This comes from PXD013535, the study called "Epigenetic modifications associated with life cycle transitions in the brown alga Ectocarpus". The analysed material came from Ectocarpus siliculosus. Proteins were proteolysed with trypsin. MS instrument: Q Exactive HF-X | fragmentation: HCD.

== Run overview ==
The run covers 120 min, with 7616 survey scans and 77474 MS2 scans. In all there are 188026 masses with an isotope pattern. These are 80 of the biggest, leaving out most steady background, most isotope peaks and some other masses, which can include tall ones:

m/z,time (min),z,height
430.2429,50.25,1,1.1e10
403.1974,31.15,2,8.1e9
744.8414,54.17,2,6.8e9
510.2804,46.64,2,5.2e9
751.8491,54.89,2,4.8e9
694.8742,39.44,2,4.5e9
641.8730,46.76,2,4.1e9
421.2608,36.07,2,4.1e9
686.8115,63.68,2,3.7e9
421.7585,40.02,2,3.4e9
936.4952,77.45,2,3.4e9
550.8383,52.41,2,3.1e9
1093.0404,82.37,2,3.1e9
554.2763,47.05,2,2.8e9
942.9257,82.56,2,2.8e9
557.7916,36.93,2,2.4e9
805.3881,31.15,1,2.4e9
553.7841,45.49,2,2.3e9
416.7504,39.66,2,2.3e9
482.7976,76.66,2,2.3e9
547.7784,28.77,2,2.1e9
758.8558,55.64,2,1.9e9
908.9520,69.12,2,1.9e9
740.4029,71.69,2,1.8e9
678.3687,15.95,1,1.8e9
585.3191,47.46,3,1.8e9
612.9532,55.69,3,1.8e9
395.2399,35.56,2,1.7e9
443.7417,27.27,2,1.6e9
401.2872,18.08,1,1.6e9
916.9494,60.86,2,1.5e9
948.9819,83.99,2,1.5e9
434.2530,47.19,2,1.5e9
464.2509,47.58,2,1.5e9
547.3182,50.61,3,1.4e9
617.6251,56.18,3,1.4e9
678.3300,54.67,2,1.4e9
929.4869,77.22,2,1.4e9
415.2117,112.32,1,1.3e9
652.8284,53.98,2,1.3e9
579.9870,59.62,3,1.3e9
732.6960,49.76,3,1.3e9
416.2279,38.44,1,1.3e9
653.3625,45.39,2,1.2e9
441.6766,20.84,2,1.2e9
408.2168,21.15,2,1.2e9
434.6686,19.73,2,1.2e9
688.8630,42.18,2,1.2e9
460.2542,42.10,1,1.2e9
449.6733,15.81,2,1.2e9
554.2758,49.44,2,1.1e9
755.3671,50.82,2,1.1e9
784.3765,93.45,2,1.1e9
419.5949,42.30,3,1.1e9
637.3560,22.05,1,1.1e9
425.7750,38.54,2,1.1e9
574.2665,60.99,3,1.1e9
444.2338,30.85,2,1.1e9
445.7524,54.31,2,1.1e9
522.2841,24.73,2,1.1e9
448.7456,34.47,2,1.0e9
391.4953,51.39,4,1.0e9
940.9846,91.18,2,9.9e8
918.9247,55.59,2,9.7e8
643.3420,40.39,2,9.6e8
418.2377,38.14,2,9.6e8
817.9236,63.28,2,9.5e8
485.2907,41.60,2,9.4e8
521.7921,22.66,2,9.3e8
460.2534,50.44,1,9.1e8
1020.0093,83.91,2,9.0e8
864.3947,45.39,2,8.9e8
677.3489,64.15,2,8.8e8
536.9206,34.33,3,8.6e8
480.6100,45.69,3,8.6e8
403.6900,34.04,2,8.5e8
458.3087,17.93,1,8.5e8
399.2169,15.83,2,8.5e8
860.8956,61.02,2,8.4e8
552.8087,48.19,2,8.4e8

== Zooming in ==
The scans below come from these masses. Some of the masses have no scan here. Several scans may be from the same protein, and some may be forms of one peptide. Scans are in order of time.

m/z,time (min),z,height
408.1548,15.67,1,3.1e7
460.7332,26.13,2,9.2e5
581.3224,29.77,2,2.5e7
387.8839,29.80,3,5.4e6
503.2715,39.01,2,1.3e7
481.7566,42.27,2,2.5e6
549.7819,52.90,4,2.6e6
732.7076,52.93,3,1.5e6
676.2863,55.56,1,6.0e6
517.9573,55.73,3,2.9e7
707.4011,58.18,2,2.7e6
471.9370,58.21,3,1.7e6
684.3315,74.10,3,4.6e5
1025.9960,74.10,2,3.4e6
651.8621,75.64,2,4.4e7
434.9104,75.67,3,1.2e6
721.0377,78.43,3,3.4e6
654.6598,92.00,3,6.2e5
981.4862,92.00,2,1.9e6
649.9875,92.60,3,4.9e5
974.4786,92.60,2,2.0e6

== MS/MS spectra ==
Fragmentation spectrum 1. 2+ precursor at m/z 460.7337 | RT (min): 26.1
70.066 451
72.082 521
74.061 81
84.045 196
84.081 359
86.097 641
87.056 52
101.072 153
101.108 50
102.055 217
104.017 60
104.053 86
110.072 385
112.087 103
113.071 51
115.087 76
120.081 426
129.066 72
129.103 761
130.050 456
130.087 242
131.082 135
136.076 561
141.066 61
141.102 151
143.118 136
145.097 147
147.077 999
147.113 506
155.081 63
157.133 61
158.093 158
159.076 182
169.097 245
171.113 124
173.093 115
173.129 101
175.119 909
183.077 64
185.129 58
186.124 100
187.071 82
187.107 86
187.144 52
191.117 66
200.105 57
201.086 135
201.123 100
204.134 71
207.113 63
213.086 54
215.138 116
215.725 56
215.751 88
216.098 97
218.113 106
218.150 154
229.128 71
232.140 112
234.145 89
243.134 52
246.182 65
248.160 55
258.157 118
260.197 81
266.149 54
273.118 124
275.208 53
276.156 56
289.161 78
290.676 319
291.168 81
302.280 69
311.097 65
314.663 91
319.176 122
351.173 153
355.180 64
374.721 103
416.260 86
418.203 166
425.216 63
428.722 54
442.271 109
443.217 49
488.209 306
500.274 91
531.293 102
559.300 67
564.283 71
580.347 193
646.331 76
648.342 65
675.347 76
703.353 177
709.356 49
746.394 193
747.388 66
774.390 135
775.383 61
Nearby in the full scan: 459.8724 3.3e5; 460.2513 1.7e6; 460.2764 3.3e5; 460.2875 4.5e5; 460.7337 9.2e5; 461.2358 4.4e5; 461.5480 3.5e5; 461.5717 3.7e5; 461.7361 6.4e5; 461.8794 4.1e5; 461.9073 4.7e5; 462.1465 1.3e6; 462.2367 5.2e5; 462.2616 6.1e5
Ranking:
1. RTPGFSGAQ (prob. 98%)
Interpreted peaks:
70.07 imm(P)
74.06 imm(T)
84.05 imm(Q-NH3)
101.07 imm(Q)
112.09 imm(R-NH3)
120.08 imm(F)
129.07 y1-H2O
130.05 y1-NH3
147.08 y1
200.11 y2-H2O
201.09 y2-NH3
216.10 int SGA
218.11 y2
258.16 b2
314.66 b6-H2O++
559.30 b5
646.33 b6
703.35 b7
746.39 a8
774.39 b8

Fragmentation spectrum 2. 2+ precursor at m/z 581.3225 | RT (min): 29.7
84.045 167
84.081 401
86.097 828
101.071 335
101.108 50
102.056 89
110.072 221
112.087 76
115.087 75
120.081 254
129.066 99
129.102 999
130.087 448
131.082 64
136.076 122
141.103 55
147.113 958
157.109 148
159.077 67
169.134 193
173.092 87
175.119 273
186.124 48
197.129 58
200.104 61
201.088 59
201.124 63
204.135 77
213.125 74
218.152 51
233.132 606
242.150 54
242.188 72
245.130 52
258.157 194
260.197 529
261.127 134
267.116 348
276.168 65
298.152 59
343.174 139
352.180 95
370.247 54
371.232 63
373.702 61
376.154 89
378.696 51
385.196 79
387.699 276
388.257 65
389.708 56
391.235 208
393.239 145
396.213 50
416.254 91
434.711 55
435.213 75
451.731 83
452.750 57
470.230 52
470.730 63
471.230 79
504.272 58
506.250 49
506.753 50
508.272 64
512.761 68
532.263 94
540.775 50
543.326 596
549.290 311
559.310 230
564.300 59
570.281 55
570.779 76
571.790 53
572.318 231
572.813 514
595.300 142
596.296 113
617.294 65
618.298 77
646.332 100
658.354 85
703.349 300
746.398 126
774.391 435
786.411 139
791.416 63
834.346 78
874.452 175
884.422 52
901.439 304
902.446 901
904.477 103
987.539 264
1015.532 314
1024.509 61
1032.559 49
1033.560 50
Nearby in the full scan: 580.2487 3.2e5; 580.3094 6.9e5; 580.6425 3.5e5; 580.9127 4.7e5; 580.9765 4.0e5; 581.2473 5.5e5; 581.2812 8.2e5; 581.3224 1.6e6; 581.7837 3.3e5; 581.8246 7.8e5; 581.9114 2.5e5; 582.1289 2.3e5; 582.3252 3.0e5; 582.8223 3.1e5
Against scan 1, the neutral mass is about 241.18 Da heavier. The peaks in common include that scan's b2, b6, b7 and b8. Shifted by that mass: that scan's y1 to 388.26 (y3 here).
Ranking:
1. RTPGFSGAQLK (prob. 99%)
Interpreted peaks:
84.05 imm(Q-NH3)
84.08 imm(K-NH3)
86.10 imm(L/I)
101.07 imm(Q)
101.11 imm(K)
112.09 imm(R-NH3)
120.08 imm(F)
129.07 int GA
129.10 y1-H2O
130.09 y1-NH3
147.11 y1
200.10 int AQ
242.15 int QL
242.19 y2-H2O
258.16 b2
260.20 y2
343.17 b7-H2O++
352.18 b7++
370.25 y3-H2O
371.23 y3-NH3
378.70 b8-H2O++
387.70 b8++
388.26 y3
451.73 b9++
452.75 y9++
508.27 b10++
572.32 precursor-H2O++
572.81 precursor-NH3++
646.33 b6
703.35 b7
746.40 a8
774.39 b8
874.45 a9
902.45 b9
987.54 a10
1015.53 b10

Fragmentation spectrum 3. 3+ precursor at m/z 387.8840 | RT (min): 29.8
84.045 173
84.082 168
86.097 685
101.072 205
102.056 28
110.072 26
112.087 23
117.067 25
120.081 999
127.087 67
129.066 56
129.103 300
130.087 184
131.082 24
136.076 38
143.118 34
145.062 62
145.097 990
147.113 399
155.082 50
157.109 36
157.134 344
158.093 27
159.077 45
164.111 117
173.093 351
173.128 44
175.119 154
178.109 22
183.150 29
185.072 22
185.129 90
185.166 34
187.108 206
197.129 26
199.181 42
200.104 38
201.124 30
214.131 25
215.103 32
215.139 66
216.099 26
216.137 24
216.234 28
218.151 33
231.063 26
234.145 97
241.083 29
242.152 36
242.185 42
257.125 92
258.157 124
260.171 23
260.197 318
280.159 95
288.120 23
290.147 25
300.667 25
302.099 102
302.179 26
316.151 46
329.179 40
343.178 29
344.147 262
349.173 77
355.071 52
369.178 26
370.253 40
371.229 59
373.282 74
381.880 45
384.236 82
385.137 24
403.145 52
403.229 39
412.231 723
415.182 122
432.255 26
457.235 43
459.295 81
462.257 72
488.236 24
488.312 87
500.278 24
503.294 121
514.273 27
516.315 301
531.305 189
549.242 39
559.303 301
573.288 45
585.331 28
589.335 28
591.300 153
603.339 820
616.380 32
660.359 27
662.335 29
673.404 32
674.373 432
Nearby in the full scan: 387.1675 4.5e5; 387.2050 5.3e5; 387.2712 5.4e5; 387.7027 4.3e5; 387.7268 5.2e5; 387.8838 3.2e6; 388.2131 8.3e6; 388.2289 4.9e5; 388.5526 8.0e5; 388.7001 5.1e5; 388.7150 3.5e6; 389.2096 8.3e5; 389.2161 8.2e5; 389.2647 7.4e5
Same neutral mass as scan 2, at another charge and at about the same time. Recurring here: scan 2's b2, y1 and y2.
Ranking:
1. RTPGFSGAQLK (prob. 99%)
Interpreted peaks:
84.05 imm(Q-NH3)
84.08 imm(K-NH3)
86.10 imm(L/I)
101.07 imm(Q)
112.09 imm(R-NH3)
117.07 int SG-CO
120.08 imm(F)
127.09 int PG-CO
129.07 int GA
129.10 y1-H2O
130.09 y1-NH3
145.06 int SG
147.11 y1
155.08 int PG
178.11 b3++
200.10 int AQ
216.10 int SGA
242.15 int QL
242.19 y2-H2O
257.13 int GAQ
258.16 b2
260.20 y2
302.18 y6++
343.18 b7-H2O++
371.23 y3-NH3
381.88 precursor-H2O+++
384.24 a4
412.23 b4
459.30 y4
516.32 y5
531.31 a5
559.30 b5
585.33 y6-H2O

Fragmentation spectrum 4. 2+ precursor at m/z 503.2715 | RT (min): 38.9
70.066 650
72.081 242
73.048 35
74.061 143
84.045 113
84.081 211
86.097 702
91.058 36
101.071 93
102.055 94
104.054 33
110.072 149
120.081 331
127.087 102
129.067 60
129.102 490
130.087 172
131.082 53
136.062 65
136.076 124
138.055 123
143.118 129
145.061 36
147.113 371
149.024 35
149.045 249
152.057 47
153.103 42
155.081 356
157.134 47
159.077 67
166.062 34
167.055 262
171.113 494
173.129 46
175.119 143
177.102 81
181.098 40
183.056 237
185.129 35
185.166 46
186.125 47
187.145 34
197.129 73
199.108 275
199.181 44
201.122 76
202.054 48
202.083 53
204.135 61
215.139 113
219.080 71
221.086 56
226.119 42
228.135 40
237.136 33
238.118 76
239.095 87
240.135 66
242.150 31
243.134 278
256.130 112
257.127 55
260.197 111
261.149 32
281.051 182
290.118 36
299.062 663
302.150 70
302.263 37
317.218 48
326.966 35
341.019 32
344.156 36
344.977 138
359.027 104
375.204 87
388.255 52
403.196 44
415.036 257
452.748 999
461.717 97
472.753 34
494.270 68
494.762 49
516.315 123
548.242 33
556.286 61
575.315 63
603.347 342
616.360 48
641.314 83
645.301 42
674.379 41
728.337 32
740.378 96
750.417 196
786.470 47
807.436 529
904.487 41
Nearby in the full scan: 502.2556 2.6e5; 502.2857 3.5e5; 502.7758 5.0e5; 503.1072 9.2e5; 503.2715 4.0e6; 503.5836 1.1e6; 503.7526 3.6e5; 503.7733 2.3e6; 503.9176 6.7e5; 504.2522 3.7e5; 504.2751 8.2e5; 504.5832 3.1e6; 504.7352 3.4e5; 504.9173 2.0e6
Relative to scan 3, the neutral mass is about 156.10 Da lighter. The peaks in common include scan 3's y1, y2 and y5. Shifted by that mass: scan 3's b4 to 256.13 (b3 here), b5 to 403.20 (b4 here).
Ranking:
1. TPGFSGAQLK (prob. 99%)
Interpreted peaks:
70.07 imm(P)
74.06 a1
84.05 imm(Q-NH3)
84.08 imm(K-NH3)
86.10 imm(L/I)
101.07 imm(Q)
120.08 imm(F)
127.09 int PG-CO
129.07 int GA
129.10 y1-H2O
130.09 y1-NH3
145.06 int SG
147.11 y1
155.08 int PG
171.11 a2
181.10 b2-H2O
199.11 b2
228.14 a3
238.12 b3-H2O
242.15 int QL
256.13 b3
260.20 y2
302.15 int PGF
344.16 int SGAQ
375.20 a4
388.26 y3
403.20 b4
452.75 y9++
494.27 precursor-H2O++
494.76 precursor-NH3++
516.32 y5
603.35 y6
728.34 b8-H2O
750.42 y7
807.44 y8
904.49 y9

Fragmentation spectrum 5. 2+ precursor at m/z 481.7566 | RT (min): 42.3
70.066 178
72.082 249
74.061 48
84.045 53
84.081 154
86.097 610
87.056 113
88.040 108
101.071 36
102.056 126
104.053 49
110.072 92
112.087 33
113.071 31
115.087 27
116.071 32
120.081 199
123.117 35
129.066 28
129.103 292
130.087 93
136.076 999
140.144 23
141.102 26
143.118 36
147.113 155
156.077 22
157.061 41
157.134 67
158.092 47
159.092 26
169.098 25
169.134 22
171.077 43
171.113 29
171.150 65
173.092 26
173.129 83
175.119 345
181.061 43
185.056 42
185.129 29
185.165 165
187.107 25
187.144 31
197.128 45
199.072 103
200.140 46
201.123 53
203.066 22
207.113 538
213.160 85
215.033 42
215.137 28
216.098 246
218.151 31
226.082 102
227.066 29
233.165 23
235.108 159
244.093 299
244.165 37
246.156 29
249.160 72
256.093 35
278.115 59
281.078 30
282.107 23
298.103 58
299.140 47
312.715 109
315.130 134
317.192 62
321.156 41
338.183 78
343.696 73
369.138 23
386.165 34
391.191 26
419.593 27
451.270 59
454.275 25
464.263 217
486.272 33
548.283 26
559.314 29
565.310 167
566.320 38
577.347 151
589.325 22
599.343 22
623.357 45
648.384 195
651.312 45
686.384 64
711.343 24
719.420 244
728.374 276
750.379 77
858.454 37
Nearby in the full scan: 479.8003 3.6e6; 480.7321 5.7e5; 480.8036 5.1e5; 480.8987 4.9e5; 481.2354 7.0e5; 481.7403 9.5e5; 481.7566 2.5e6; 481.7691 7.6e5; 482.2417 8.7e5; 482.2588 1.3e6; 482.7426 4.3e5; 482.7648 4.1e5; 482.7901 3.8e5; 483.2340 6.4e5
Ranking:
1. NEAAIFAAR (prob. 99%)
Interpreted peaks:
84.05 imm(E-H2O)
86.10 imm(L/I)
87.06 a1
102.06 imm(E)
112.09 imm(R-NH3)
120.08 imm(F)
158.09 y1-NH3
175.12 y1
216.10 a2
226.08 b2-H2O
227.07 b2-NH3
244.09 b2
246.16 y2
298.10 b3-NH3
315.13 b3
317.19 y3
369.14 b4-NH3
386.17 b4
464.26 y4
577.35 y5
648.38 y6
719.42 y7

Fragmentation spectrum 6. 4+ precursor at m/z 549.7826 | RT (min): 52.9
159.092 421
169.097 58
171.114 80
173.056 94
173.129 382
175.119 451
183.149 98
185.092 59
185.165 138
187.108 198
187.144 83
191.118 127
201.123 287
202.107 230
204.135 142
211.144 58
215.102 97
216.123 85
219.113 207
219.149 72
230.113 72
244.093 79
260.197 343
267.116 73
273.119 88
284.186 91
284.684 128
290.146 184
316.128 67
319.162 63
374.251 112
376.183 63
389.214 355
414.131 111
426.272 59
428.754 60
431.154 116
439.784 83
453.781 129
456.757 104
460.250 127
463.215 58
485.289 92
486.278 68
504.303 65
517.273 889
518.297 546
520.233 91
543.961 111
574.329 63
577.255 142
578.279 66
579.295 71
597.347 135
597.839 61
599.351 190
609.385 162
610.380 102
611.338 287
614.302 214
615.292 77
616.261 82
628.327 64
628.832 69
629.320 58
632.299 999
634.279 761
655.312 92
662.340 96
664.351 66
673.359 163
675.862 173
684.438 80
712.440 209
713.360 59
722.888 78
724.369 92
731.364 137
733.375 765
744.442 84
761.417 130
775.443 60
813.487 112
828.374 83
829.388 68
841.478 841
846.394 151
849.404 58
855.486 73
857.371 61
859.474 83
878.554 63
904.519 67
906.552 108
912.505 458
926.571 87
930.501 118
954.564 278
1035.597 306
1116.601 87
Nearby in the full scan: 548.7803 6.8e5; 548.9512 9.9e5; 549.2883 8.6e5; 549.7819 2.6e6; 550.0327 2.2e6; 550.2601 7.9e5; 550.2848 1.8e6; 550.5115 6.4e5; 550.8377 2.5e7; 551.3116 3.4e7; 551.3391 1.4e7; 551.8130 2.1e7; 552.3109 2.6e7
Ranking:
1. KQRPVPSIEWEDVDGAVDR (prob. 99%)
Interpreted peaks:
159.09 imm(W)
175.12 y1
244.09 int DGA
273.12 y2-NH3
290.15 y2
389.21 y3
431.15 int WED
453.78 b8++
460.25 y4
517.27 y5
518.30 b9++
609.39 b5
611.34 b10++
632.30 y6
675.86 b11++
713.36 y7-H2O
724.37 b12-H2O++
731.36 y7
733.38 b12++
828.37 y8-H2O
846.39 y8
878.55 a8
906.55 b8
1035.60 b9

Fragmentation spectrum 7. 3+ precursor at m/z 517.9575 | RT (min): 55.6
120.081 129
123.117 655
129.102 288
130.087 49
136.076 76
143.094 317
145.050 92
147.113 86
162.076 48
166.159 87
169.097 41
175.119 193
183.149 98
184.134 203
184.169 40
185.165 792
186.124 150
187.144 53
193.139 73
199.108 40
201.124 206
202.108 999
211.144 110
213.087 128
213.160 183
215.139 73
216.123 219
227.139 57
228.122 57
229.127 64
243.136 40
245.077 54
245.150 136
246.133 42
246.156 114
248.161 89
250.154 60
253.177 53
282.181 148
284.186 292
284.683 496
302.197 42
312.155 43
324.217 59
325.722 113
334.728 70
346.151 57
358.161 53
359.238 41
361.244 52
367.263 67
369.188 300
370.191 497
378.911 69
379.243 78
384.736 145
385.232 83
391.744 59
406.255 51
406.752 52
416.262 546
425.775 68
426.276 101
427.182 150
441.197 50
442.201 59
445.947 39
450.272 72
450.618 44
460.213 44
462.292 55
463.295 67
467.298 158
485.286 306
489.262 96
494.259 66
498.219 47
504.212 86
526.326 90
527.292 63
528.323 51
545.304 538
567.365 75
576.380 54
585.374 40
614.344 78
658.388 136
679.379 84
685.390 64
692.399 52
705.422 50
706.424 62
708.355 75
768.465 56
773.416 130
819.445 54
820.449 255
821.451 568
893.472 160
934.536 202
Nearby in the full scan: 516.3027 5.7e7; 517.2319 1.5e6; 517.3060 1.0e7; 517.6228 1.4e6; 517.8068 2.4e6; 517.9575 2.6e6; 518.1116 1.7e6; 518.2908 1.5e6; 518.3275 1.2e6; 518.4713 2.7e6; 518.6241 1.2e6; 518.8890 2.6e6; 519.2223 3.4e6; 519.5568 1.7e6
Ranking:
1. GKPLAPDVDIEGIAR isolated at M+1 (prob. 99%)
Interpreted peaks:
169.10 b2-NH3
175.12 y1
186.12 b2
229.13 y2-NH3
246.16 y2
359.24 y3
416.26 y4
450.27 b5-NH3
467.30 b5
494.26 y9++
527.29 y5-H2O
545.30 y5
658.39 y6
679.38 b7
773.42 y7
893.47 b9

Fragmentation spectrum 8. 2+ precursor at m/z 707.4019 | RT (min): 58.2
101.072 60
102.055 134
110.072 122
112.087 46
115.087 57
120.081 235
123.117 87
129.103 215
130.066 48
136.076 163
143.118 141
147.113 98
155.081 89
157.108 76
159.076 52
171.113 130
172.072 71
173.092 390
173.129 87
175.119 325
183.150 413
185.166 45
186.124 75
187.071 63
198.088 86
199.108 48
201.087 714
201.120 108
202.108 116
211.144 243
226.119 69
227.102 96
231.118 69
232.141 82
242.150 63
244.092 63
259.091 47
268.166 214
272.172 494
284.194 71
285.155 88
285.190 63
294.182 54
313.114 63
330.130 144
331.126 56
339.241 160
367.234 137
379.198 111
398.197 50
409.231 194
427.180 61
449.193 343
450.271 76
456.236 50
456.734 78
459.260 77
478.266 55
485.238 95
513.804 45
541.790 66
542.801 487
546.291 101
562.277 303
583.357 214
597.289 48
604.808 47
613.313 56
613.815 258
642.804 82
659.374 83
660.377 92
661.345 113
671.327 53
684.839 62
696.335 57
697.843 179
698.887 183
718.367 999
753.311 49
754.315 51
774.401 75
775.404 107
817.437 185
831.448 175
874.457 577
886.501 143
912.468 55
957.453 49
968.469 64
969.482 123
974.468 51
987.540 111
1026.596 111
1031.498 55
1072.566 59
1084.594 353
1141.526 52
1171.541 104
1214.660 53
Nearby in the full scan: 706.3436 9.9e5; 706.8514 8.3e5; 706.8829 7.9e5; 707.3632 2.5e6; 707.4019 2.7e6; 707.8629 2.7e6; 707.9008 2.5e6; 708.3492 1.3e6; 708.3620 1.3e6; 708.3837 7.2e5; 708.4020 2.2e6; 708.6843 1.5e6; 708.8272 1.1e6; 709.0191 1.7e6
Ranking:
1. RVLVDLPNFQGR (prob. 90%)
Interpreted peaks:
101.07 imm(Q)
112.09 imm(R-NH3)
120.08 imm(F)
157.11 y1-H2O
175.12 y1
232.14 y2
583.36 b5
698.89 precursor-NH3++
718.37 y6
831.45 y7

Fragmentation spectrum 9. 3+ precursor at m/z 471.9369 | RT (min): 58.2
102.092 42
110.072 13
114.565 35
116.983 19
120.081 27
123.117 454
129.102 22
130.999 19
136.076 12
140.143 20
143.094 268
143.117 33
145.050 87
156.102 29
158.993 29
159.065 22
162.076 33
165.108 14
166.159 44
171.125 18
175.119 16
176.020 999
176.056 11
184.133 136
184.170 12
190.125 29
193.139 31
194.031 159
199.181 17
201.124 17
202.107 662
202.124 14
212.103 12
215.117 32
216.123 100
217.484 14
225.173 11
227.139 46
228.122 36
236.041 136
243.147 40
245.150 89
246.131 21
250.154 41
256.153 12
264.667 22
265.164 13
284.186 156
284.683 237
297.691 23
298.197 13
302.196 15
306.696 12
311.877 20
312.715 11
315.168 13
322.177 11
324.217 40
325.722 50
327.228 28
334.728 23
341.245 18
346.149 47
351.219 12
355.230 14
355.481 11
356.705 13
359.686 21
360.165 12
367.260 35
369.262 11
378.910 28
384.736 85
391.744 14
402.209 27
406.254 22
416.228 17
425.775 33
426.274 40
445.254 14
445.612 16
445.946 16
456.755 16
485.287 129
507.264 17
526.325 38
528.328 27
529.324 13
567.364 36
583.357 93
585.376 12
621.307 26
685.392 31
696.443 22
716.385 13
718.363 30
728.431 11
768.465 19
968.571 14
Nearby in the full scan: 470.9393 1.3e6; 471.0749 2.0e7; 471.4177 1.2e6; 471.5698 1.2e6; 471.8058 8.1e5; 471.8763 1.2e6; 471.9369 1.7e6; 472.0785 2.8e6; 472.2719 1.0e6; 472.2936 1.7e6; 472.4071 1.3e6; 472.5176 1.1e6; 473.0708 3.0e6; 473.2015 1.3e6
The same neutral mass as scan 8, at another charge and at about the same time. The peaks in common include scan 8's b5, y1 and y6.
Ranking:
1. RVLVDLPNFQGR (prob. 90%)
Interpreted peaks:
120.08 b2-NH3++
175.12 y1
215.12 y2-NH3
359.69 y6++
369.26 b3
416.23 y7++
507.26 y4
583.36 b5
621.31 y5
696.44 b6
718.36 y6

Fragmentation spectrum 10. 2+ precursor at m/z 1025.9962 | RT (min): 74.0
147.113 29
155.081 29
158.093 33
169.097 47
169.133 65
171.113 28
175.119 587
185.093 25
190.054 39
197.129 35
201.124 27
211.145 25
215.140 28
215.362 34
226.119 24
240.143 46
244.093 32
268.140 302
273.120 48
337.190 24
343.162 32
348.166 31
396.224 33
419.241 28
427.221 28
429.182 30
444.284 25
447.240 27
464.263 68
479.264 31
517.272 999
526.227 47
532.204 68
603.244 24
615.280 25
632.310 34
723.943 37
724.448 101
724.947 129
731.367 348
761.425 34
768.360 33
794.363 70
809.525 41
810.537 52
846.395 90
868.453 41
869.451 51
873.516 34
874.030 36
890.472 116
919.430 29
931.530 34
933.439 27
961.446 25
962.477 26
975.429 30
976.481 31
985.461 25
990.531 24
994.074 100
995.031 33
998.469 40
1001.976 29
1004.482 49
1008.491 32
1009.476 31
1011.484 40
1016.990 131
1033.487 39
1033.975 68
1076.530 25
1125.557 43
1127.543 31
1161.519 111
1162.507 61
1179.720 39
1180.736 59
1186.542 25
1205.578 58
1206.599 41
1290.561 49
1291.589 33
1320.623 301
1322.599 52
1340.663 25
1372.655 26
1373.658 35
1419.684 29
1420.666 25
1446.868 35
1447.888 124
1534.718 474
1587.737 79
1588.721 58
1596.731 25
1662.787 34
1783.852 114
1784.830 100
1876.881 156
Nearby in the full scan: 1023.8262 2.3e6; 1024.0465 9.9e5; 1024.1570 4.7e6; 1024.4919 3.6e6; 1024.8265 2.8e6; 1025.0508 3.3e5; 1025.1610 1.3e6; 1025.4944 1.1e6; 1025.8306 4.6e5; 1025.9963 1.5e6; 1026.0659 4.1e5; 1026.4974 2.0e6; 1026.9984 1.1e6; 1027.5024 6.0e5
Compared with scan 6, the neutral mass is about 145.12 Da lighter. The peaks in common include that scan's y1, y5, y7 and y8. Shifted by that mass: scan 6's b5 to 464.26 (b4 here), b8 to 761.43 (b7 here), b9 to 890.47 (b8 here).
Ranking:
1. (-17.03)-QRPVPSIEWEDVDGAVDR (prob. 99%)
Interpreted peaks:
158.09 y1-NH3
169.13 int PV-CO
171.11 int AV
175.12 y1
185.09 int PS
197.13 int PV
201.12 int SI
240.14 a2
244.09 int DGA
268.14 b2
273.12 y2-NH3
343.16 int VDGA
348.17 b3-NH3
427.22 int PSIE
447.24 b4-NH3
464.26 b4
517.27 y5
615.28 y6-NH3
731.37 y7
761.43 b7
794.36 y14++
846.40 y8
890.47 b8
975.43 y9
1016.99 precursor-H2O++
1161.52 y10
1205.58 b10
1290.56 y11
1320.62 b11
1419.68 b12
1534.72 b13
1587.74 y14
1662.79 b15
1783.85 y16
1876.88 b17

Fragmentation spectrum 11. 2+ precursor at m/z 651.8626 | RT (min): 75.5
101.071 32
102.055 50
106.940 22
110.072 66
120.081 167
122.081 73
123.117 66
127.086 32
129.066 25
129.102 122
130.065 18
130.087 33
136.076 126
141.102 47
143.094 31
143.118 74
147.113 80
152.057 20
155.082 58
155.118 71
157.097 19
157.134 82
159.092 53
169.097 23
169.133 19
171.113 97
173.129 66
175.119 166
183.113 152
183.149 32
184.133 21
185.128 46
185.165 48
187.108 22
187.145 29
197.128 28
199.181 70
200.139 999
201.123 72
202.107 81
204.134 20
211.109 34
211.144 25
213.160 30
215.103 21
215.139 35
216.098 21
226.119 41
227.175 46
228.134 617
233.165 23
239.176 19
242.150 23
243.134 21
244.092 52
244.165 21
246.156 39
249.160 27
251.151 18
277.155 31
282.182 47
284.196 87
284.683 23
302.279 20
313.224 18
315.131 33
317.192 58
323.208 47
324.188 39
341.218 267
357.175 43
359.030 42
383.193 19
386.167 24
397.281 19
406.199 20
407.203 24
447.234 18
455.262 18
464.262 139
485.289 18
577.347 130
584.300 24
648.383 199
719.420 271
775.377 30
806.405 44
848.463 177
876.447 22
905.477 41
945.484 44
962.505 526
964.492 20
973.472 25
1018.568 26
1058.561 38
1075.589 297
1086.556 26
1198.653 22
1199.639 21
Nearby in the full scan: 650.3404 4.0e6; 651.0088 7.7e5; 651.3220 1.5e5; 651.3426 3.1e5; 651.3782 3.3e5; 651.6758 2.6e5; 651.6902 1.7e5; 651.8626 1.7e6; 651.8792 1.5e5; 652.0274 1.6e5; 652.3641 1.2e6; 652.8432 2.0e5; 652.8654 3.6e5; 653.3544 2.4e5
Relative to scan 5, this peptide measures about 340.21 Da heavier. The peaks in common include scan 5's y1, y2, y3, y4, y5, y6 and y7. Moved by the same mass: that scan's b2 to 584.30 (b5 here).
Ranking:
1. NLLNEAAIFAAR (prob. 99%)
Interpreted peaks:
102.06 imm(E)
120.08 imm(F)
157.13 int AI-CO
175.12 y1
185.13 int AI
199.18 int LL-CO
200.14 a2
211.11 b2-NH3
216.10 int NE-CO
227.18 int LL
228.13 b2
244.09 int NE
246.16 y2
313.22 a3
315.13 int NEA
317.19 y3
323.21 b3-H2O
324.19 b3-NH3
341.22 b3
357.18 int LNE
386.17 int NEAA
447.23 y4-NH3
455.26 b4
464.26 y4
577.35 y5
584.30 b5
648.38 y6
719.42 y7
848.46 y8
945.48 y9-NH3
962.51 y9
1058.56 y10-NH3
1075.59 y10
Likely also present: AVILVSMDNLVK [z=2] - y1 147.11, b2 171.11, b3 284.20, b4 397.28, y7 806.41, y8 905.48

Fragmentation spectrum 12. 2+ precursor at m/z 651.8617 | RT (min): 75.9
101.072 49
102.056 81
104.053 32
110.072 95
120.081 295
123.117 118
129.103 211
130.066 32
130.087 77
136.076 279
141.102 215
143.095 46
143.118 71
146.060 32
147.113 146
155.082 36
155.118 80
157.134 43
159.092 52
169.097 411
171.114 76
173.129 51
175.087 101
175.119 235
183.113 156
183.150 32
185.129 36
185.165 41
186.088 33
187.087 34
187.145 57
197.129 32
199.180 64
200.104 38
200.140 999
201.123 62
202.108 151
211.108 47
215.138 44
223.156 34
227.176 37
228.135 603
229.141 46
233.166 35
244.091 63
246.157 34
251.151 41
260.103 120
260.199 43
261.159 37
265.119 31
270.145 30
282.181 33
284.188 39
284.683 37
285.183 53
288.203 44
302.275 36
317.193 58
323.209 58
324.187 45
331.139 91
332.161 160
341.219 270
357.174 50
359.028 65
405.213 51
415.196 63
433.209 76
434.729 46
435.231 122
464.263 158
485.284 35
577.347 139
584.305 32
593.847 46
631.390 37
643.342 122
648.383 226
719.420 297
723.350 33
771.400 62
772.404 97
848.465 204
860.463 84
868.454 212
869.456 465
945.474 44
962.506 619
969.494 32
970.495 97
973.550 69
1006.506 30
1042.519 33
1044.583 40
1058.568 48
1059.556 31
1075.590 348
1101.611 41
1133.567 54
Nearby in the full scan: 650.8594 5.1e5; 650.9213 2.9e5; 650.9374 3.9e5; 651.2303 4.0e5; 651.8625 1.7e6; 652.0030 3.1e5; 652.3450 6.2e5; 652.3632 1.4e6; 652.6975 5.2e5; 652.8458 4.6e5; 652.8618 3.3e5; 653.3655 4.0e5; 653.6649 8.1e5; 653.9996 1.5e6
Same precursor as scan 11 and at about the same time. The peaks in common include scan 11's y3, y4, y5, y6, y7, y8, y9 and y10.
Ranking:
1. NLLNEAAIFAAR (prob. 99%)
Interpreted peaks:
102.06 imm(E)
120.08 imm(F)
157.13 int AI-CO
175.12 y1
185.13 int AI
199.18 int LL-CO
200.14 a2
211.11 b2-NH3
227.18 int LL
228.14 b2
233.17 int IF-CO
244.09 int NE
246.16 y2
261.16 int IF
317.19 y3
323.21 b3-H2O
341.22 b3
464.26 y4
577.35 y5
584.31 b5
648.38 y6
719.42 y7
848.47 y8
945.47 y9-NH3
962.51 y9
1058.57 y10-NH3
1075.59 y10

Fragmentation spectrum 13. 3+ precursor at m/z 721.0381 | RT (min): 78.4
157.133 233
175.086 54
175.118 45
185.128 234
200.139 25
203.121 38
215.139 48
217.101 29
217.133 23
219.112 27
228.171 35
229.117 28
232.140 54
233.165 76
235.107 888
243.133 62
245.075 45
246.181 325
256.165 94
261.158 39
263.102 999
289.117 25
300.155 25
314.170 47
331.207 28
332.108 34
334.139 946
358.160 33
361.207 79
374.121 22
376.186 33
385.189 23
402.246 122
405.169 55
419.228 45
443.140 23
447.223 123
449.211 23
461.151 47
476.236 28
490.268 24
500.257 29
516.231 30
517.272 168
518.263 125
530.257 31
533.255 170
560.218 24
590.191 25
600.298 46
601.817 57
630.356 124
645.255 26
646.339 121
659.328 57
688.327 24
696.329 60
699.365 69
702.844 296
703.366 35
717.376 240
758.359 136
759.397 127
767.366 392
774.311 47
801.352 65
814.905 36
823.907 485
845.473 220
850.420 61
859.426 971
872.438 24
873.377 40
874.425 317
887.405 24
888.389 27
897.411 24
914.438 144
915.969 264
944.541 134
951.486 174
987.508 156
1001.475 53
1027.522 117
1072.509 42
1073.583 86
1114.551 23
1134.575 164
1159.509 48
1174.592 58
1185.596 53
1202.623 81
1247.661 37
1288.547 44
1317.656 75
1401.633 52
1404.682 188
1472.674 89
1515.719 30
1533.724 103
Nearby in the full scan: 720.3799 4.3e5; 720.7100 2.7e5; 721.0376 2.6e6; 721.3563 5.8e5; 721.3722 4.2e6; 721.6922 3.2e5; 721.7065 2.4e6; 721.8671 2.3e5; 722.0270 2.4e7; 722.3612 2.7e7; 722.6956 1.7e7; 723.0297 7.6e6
Ranking:
1. AKENSPC(+71.04)IIFIDEIDAVGR (prob. 75%)
Interpreted peaks:
175.12 y1
200.14 b2
232.14 y2
331.21 y3
402.25 y4
449.21 b8-NH3++
517.27 y5
530.26 b5
630.36 y6
759.40 y7
801.35 b7
874.43 y8
897.41 b8-NH3
914.44 b8
987.51 y9
1027.52 b9
1134.58 y10
1174.59 b10
1247.66 y11

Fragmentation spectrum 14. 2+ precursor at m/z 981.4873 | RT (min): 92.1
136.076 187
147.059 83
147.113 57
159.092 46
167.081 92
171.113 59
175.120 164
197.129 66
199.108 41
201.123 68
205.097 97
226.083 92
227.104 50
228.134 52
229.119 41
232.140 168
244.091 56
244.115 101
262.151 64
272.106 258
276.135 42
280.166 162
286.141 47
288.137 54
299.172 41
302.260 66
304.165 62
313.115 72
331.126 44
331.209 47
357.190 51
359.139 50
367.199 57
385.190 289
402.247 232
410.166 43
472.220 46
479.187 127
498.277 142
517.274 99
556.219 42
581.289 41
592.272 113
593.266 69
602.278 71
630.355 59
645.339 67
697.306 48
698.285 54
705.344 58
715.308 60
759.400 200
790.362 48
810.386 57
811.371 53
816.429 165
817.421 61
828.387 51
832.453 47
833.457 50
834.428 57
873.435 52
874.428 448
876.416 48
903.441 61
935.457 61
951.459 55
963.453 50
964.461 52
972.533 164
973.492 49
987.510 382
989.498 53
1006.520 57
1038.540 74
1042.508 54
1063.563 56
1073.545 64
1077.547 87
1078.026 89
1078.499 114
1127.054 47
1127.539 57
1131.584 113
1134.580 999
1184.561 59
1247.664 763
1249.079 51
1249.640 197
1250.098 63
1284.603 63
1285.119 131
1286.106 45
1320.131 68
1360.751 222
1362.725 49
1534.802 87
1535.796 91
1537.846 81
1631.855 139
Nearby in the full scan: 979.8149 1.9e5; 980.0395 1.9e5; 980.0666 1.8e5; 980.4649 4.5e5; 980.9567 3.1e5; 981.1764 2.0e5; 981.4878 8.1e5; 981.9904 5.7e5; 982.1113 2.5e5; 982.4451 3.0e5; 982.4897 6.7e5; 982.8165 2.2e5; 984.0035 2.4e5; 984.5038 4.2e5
Ranking:
1. ENSPC(+71.04)IIFIDEIDAVGR (prob. 90%)
Interpreted peaks:
171.11 int AV
175.12 y1
201.12 int ID-CO
226.08 b2-H2O
228.13 int AVG
229.12 int ID
232.14 y2
244.09 b2
272.11 int PC(+71.04)
286.14 int DAV
288.14 int C(+71.04)I
313.12 b3-H2O
331.13 b3
331.21 y3
359.14 int SPC(+71.04)
385.19 int PC(+71.04)I
402.25 y4
410.17 b4-H2O
472.22 int SPC(+71.04)I
498.28 int PC(+71.04)II
517.27 y5
630.36 y6
645.34 int PC(+71.04)IIF
697.31 b6-H2O
698.29 b6-NH3
715.31 b6
759.40 y7
810.39 b7-H2O
811.37 b7-NH3
816.43 y14++
828.39 b7
874.43 y8
987.51 y9
1134.58 y10
1247.66 y11
1360.75 y12
1534.80 y13
1535.80 y13 iso1
1631.86 y14

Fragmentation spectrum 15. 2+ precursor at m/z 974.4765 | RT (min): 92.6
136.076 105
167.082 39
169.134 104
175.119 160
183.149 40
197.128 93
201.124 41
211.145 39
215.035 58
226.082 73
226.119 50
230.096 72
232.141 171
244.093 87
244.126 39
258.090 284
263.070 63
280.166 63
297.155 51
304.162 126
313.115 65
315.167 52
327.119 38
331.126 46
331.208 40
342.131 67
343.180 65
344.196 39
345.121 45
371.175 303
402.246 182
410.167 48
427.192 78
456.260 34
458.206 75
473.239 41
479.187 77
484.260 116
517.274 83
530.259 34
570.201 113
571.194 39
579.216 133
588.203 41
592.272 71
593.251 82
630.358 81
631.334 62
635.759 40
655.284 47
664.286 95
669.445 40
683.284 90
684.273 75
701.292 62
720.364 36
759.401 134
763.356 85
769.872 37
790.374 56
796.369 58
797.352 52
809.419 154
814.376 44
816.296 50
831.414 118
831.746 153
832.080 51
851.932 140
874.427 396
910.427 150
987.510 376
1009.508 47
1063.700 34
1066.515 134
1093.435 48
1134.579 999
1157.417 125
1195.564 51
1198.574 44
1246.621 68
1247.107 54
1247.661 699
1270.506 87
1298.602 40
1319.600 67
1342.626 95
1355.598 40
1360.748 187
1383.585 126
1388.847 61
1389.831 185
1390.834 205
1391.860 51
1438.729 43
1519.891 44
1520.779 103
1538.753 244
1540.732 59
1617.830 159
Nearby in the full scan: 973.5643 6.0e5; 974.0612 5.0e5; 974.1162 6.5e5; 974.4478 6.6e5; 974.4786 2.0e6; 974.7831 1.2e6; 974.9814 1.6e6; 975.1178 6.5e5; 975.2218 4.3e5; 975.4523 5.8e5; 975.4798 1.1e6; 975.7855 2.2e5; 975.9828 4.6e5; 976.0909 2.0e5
Against scan 14, the neutral mass is about 14.02 Da lighter. The peaks in common include that scan's y5, y6, y7, y8, y9, y10, y11 and y12. Moved by the same mass, divided by the ion's charge: that scan's b6 to 701.29, b7 to 814.38, y13 to 1520.78, y14 to 1617.83, y14++ to 809.42.
Ranking:
1. ENSPC(+57.02)IIFIDEIDAVGR (prob. 99%)
Interpreted peaks:
175.12 y1
226.08 b2-H2O
230.10 int PC(+57.02)-CO
232.14 y2
244.09 b2
258.09 int PC(+57.02)
313.12 b3-H2O
331.13 b3
331.21 y3
345.12 int SPC(+57.02)
371.18 int PC(+57.02)I
402.25 y4
410.17 b4-H2O
458.21 int SPC(+57.02)I
484.26 int PC(+57.02)II
517.27 y5
570.20 b5-H2O
588.20 b5
630.36 y6
683.28 b6-H2O
701.29 b6
759.40 y7
796.37 b7-H2O
797.35 b7-NH3
809.42 y14++
814.38 b7
874.43 y8
987.51 y9
1134.58 y10
1247.66 y11
1360.75 y12
1520.78 y13
1617.83 y14
Likely also present: YRDM(+15.99)M(+15.99)SPEDIIPVFEGVFVASSDER [z=3] - y2 304.16, y5 593.25, y6 664.29, y7 763.36, y8 910.43, y10 1066.52, b9 1157.42, y11 1195.56, b10 1270.51, y12 1342.63, b11 1383.59, y14 1538.75

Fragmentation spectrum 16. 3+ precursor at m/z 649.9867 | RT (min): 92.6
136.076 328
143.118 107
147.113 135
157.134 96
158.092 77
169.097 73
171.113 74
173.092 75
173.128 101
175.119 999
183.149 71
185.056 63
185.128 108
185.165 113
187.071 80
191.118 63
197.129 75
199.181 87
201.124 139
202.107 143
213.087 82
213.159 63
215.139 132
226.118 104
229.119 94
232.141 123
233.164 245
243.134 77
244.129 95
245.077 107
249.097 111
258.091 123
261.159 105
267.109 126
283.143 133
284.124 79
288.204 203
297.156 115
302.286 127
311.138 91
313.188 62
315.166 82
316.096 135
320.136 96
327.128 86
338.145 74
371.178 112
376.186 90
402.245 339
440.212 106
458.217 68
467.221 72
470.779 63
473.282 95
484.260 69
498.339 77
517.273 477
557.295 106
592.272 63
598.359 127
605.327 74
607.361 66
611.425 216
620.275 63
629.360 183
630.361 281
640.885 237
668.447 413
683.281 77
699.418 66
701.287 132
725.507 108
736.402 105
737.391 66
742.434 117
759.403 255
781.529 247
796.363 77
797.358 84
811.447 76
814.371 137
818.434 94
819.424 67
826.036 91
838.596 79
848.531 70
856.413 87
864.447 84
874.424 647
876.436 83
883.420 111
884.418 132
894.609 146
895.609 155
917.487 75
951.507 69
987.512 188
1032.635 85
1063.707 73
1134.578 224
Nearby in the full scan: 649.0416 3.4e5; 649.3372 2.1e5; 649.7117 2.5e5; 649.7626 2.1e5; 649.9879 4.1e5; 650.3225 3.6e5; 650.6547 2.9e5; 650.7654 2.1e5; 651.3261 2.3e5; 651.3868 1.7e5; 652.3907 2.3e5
Same neutral mass as scan 15, in a different charge state and at about the same time. The peaks in common include scan 15's y2, y4, y5, y6, y7, y8, y9 and y10.
Ranking:
1. ENSPC(+57.02)IIFIDEIDAVGR (prob. 99%)
Interpreted peaks:
158.09 y1-NH3
175.12 y1
232.14 y2
371.18 int PC(+57.02)I
376.19 int FID
402.25 y4
484.26 int PC(+57.02)II
517.27 y5
630.36 y6
683.28 b6-H2O
701.29 b6
759.40 y7
796.36 b7-H2O
797.36 b7-NH3
814.37 b7
856.41 y8-H2O
874.42 y8
987.51 y9
1134.58 y10

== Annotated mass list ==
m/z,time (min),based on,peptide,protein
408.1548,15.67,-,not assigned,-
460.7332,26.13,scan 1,RTPGFSGAQ,FTSH
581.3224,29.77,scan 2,RTPGFSGAQLK,FTSH
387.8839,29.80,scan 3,RTPGFSGAQLK,FTSH
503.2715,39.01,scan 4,TPGFSGAQLK,FTSH
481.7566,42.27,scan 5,NEAAIFAAR,FTSH
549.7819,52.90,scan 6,KQRPVPSIEWEDVDGAVDR,FTSH
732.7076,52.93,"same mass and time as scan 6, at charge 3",KQRPVPSIEWEDVDGAVDR,FTSH
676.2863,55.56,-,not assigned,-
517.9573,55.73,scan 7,GKPLAPDVDIEGIAR isolated at M+1,FTSH
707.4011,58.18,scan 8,RVLVDLPNFQGR,FTSH
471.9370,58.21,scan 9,RVLVDLPNFQGR,FTSH
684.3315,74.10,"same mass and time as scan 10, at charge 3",(-17.03)-QRPVPSIEWEDVDGAVDR,FTSH
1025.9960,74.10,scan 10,(-17.03)-QRPVPSIEWEDVDGAVDR,FTSH
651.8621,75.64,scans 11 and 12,NLLNEAAIFAAR,FTSH
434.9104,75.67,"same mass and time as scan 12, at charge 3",NLLNEAAIFAAR,FTSH
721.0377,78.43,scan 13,AKENSPC(+71.04)IIFIDEIDAVGR (uncertain),"FTSH, if the peptide is right"
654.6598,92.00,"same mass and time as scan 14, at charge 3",ENSPC(+71.04)IIFIDEIDAVGR,FTSH
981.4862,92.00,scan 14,ENSPC(+71.04)IIFIDEIDAVGR,FTSH
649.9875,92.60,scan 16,ENSPC(+57.02)IIFIDEIDAVGR,FTSH
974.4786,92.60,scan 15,ENSPC(+57.02)IIFIDEIDAVGR,FTSH

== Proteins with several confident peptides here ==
- Scans 1, 2, 3, 4, 5, 6, 7, 8, 9, 10, 11, 12, 14, 15 and 16: 10 peptides of FtsH protease (FTSH, D8LBE1). These scans cover residues 356-372, 430-441 and 451-507 of its 738 residues. Scan 13 may belong here too.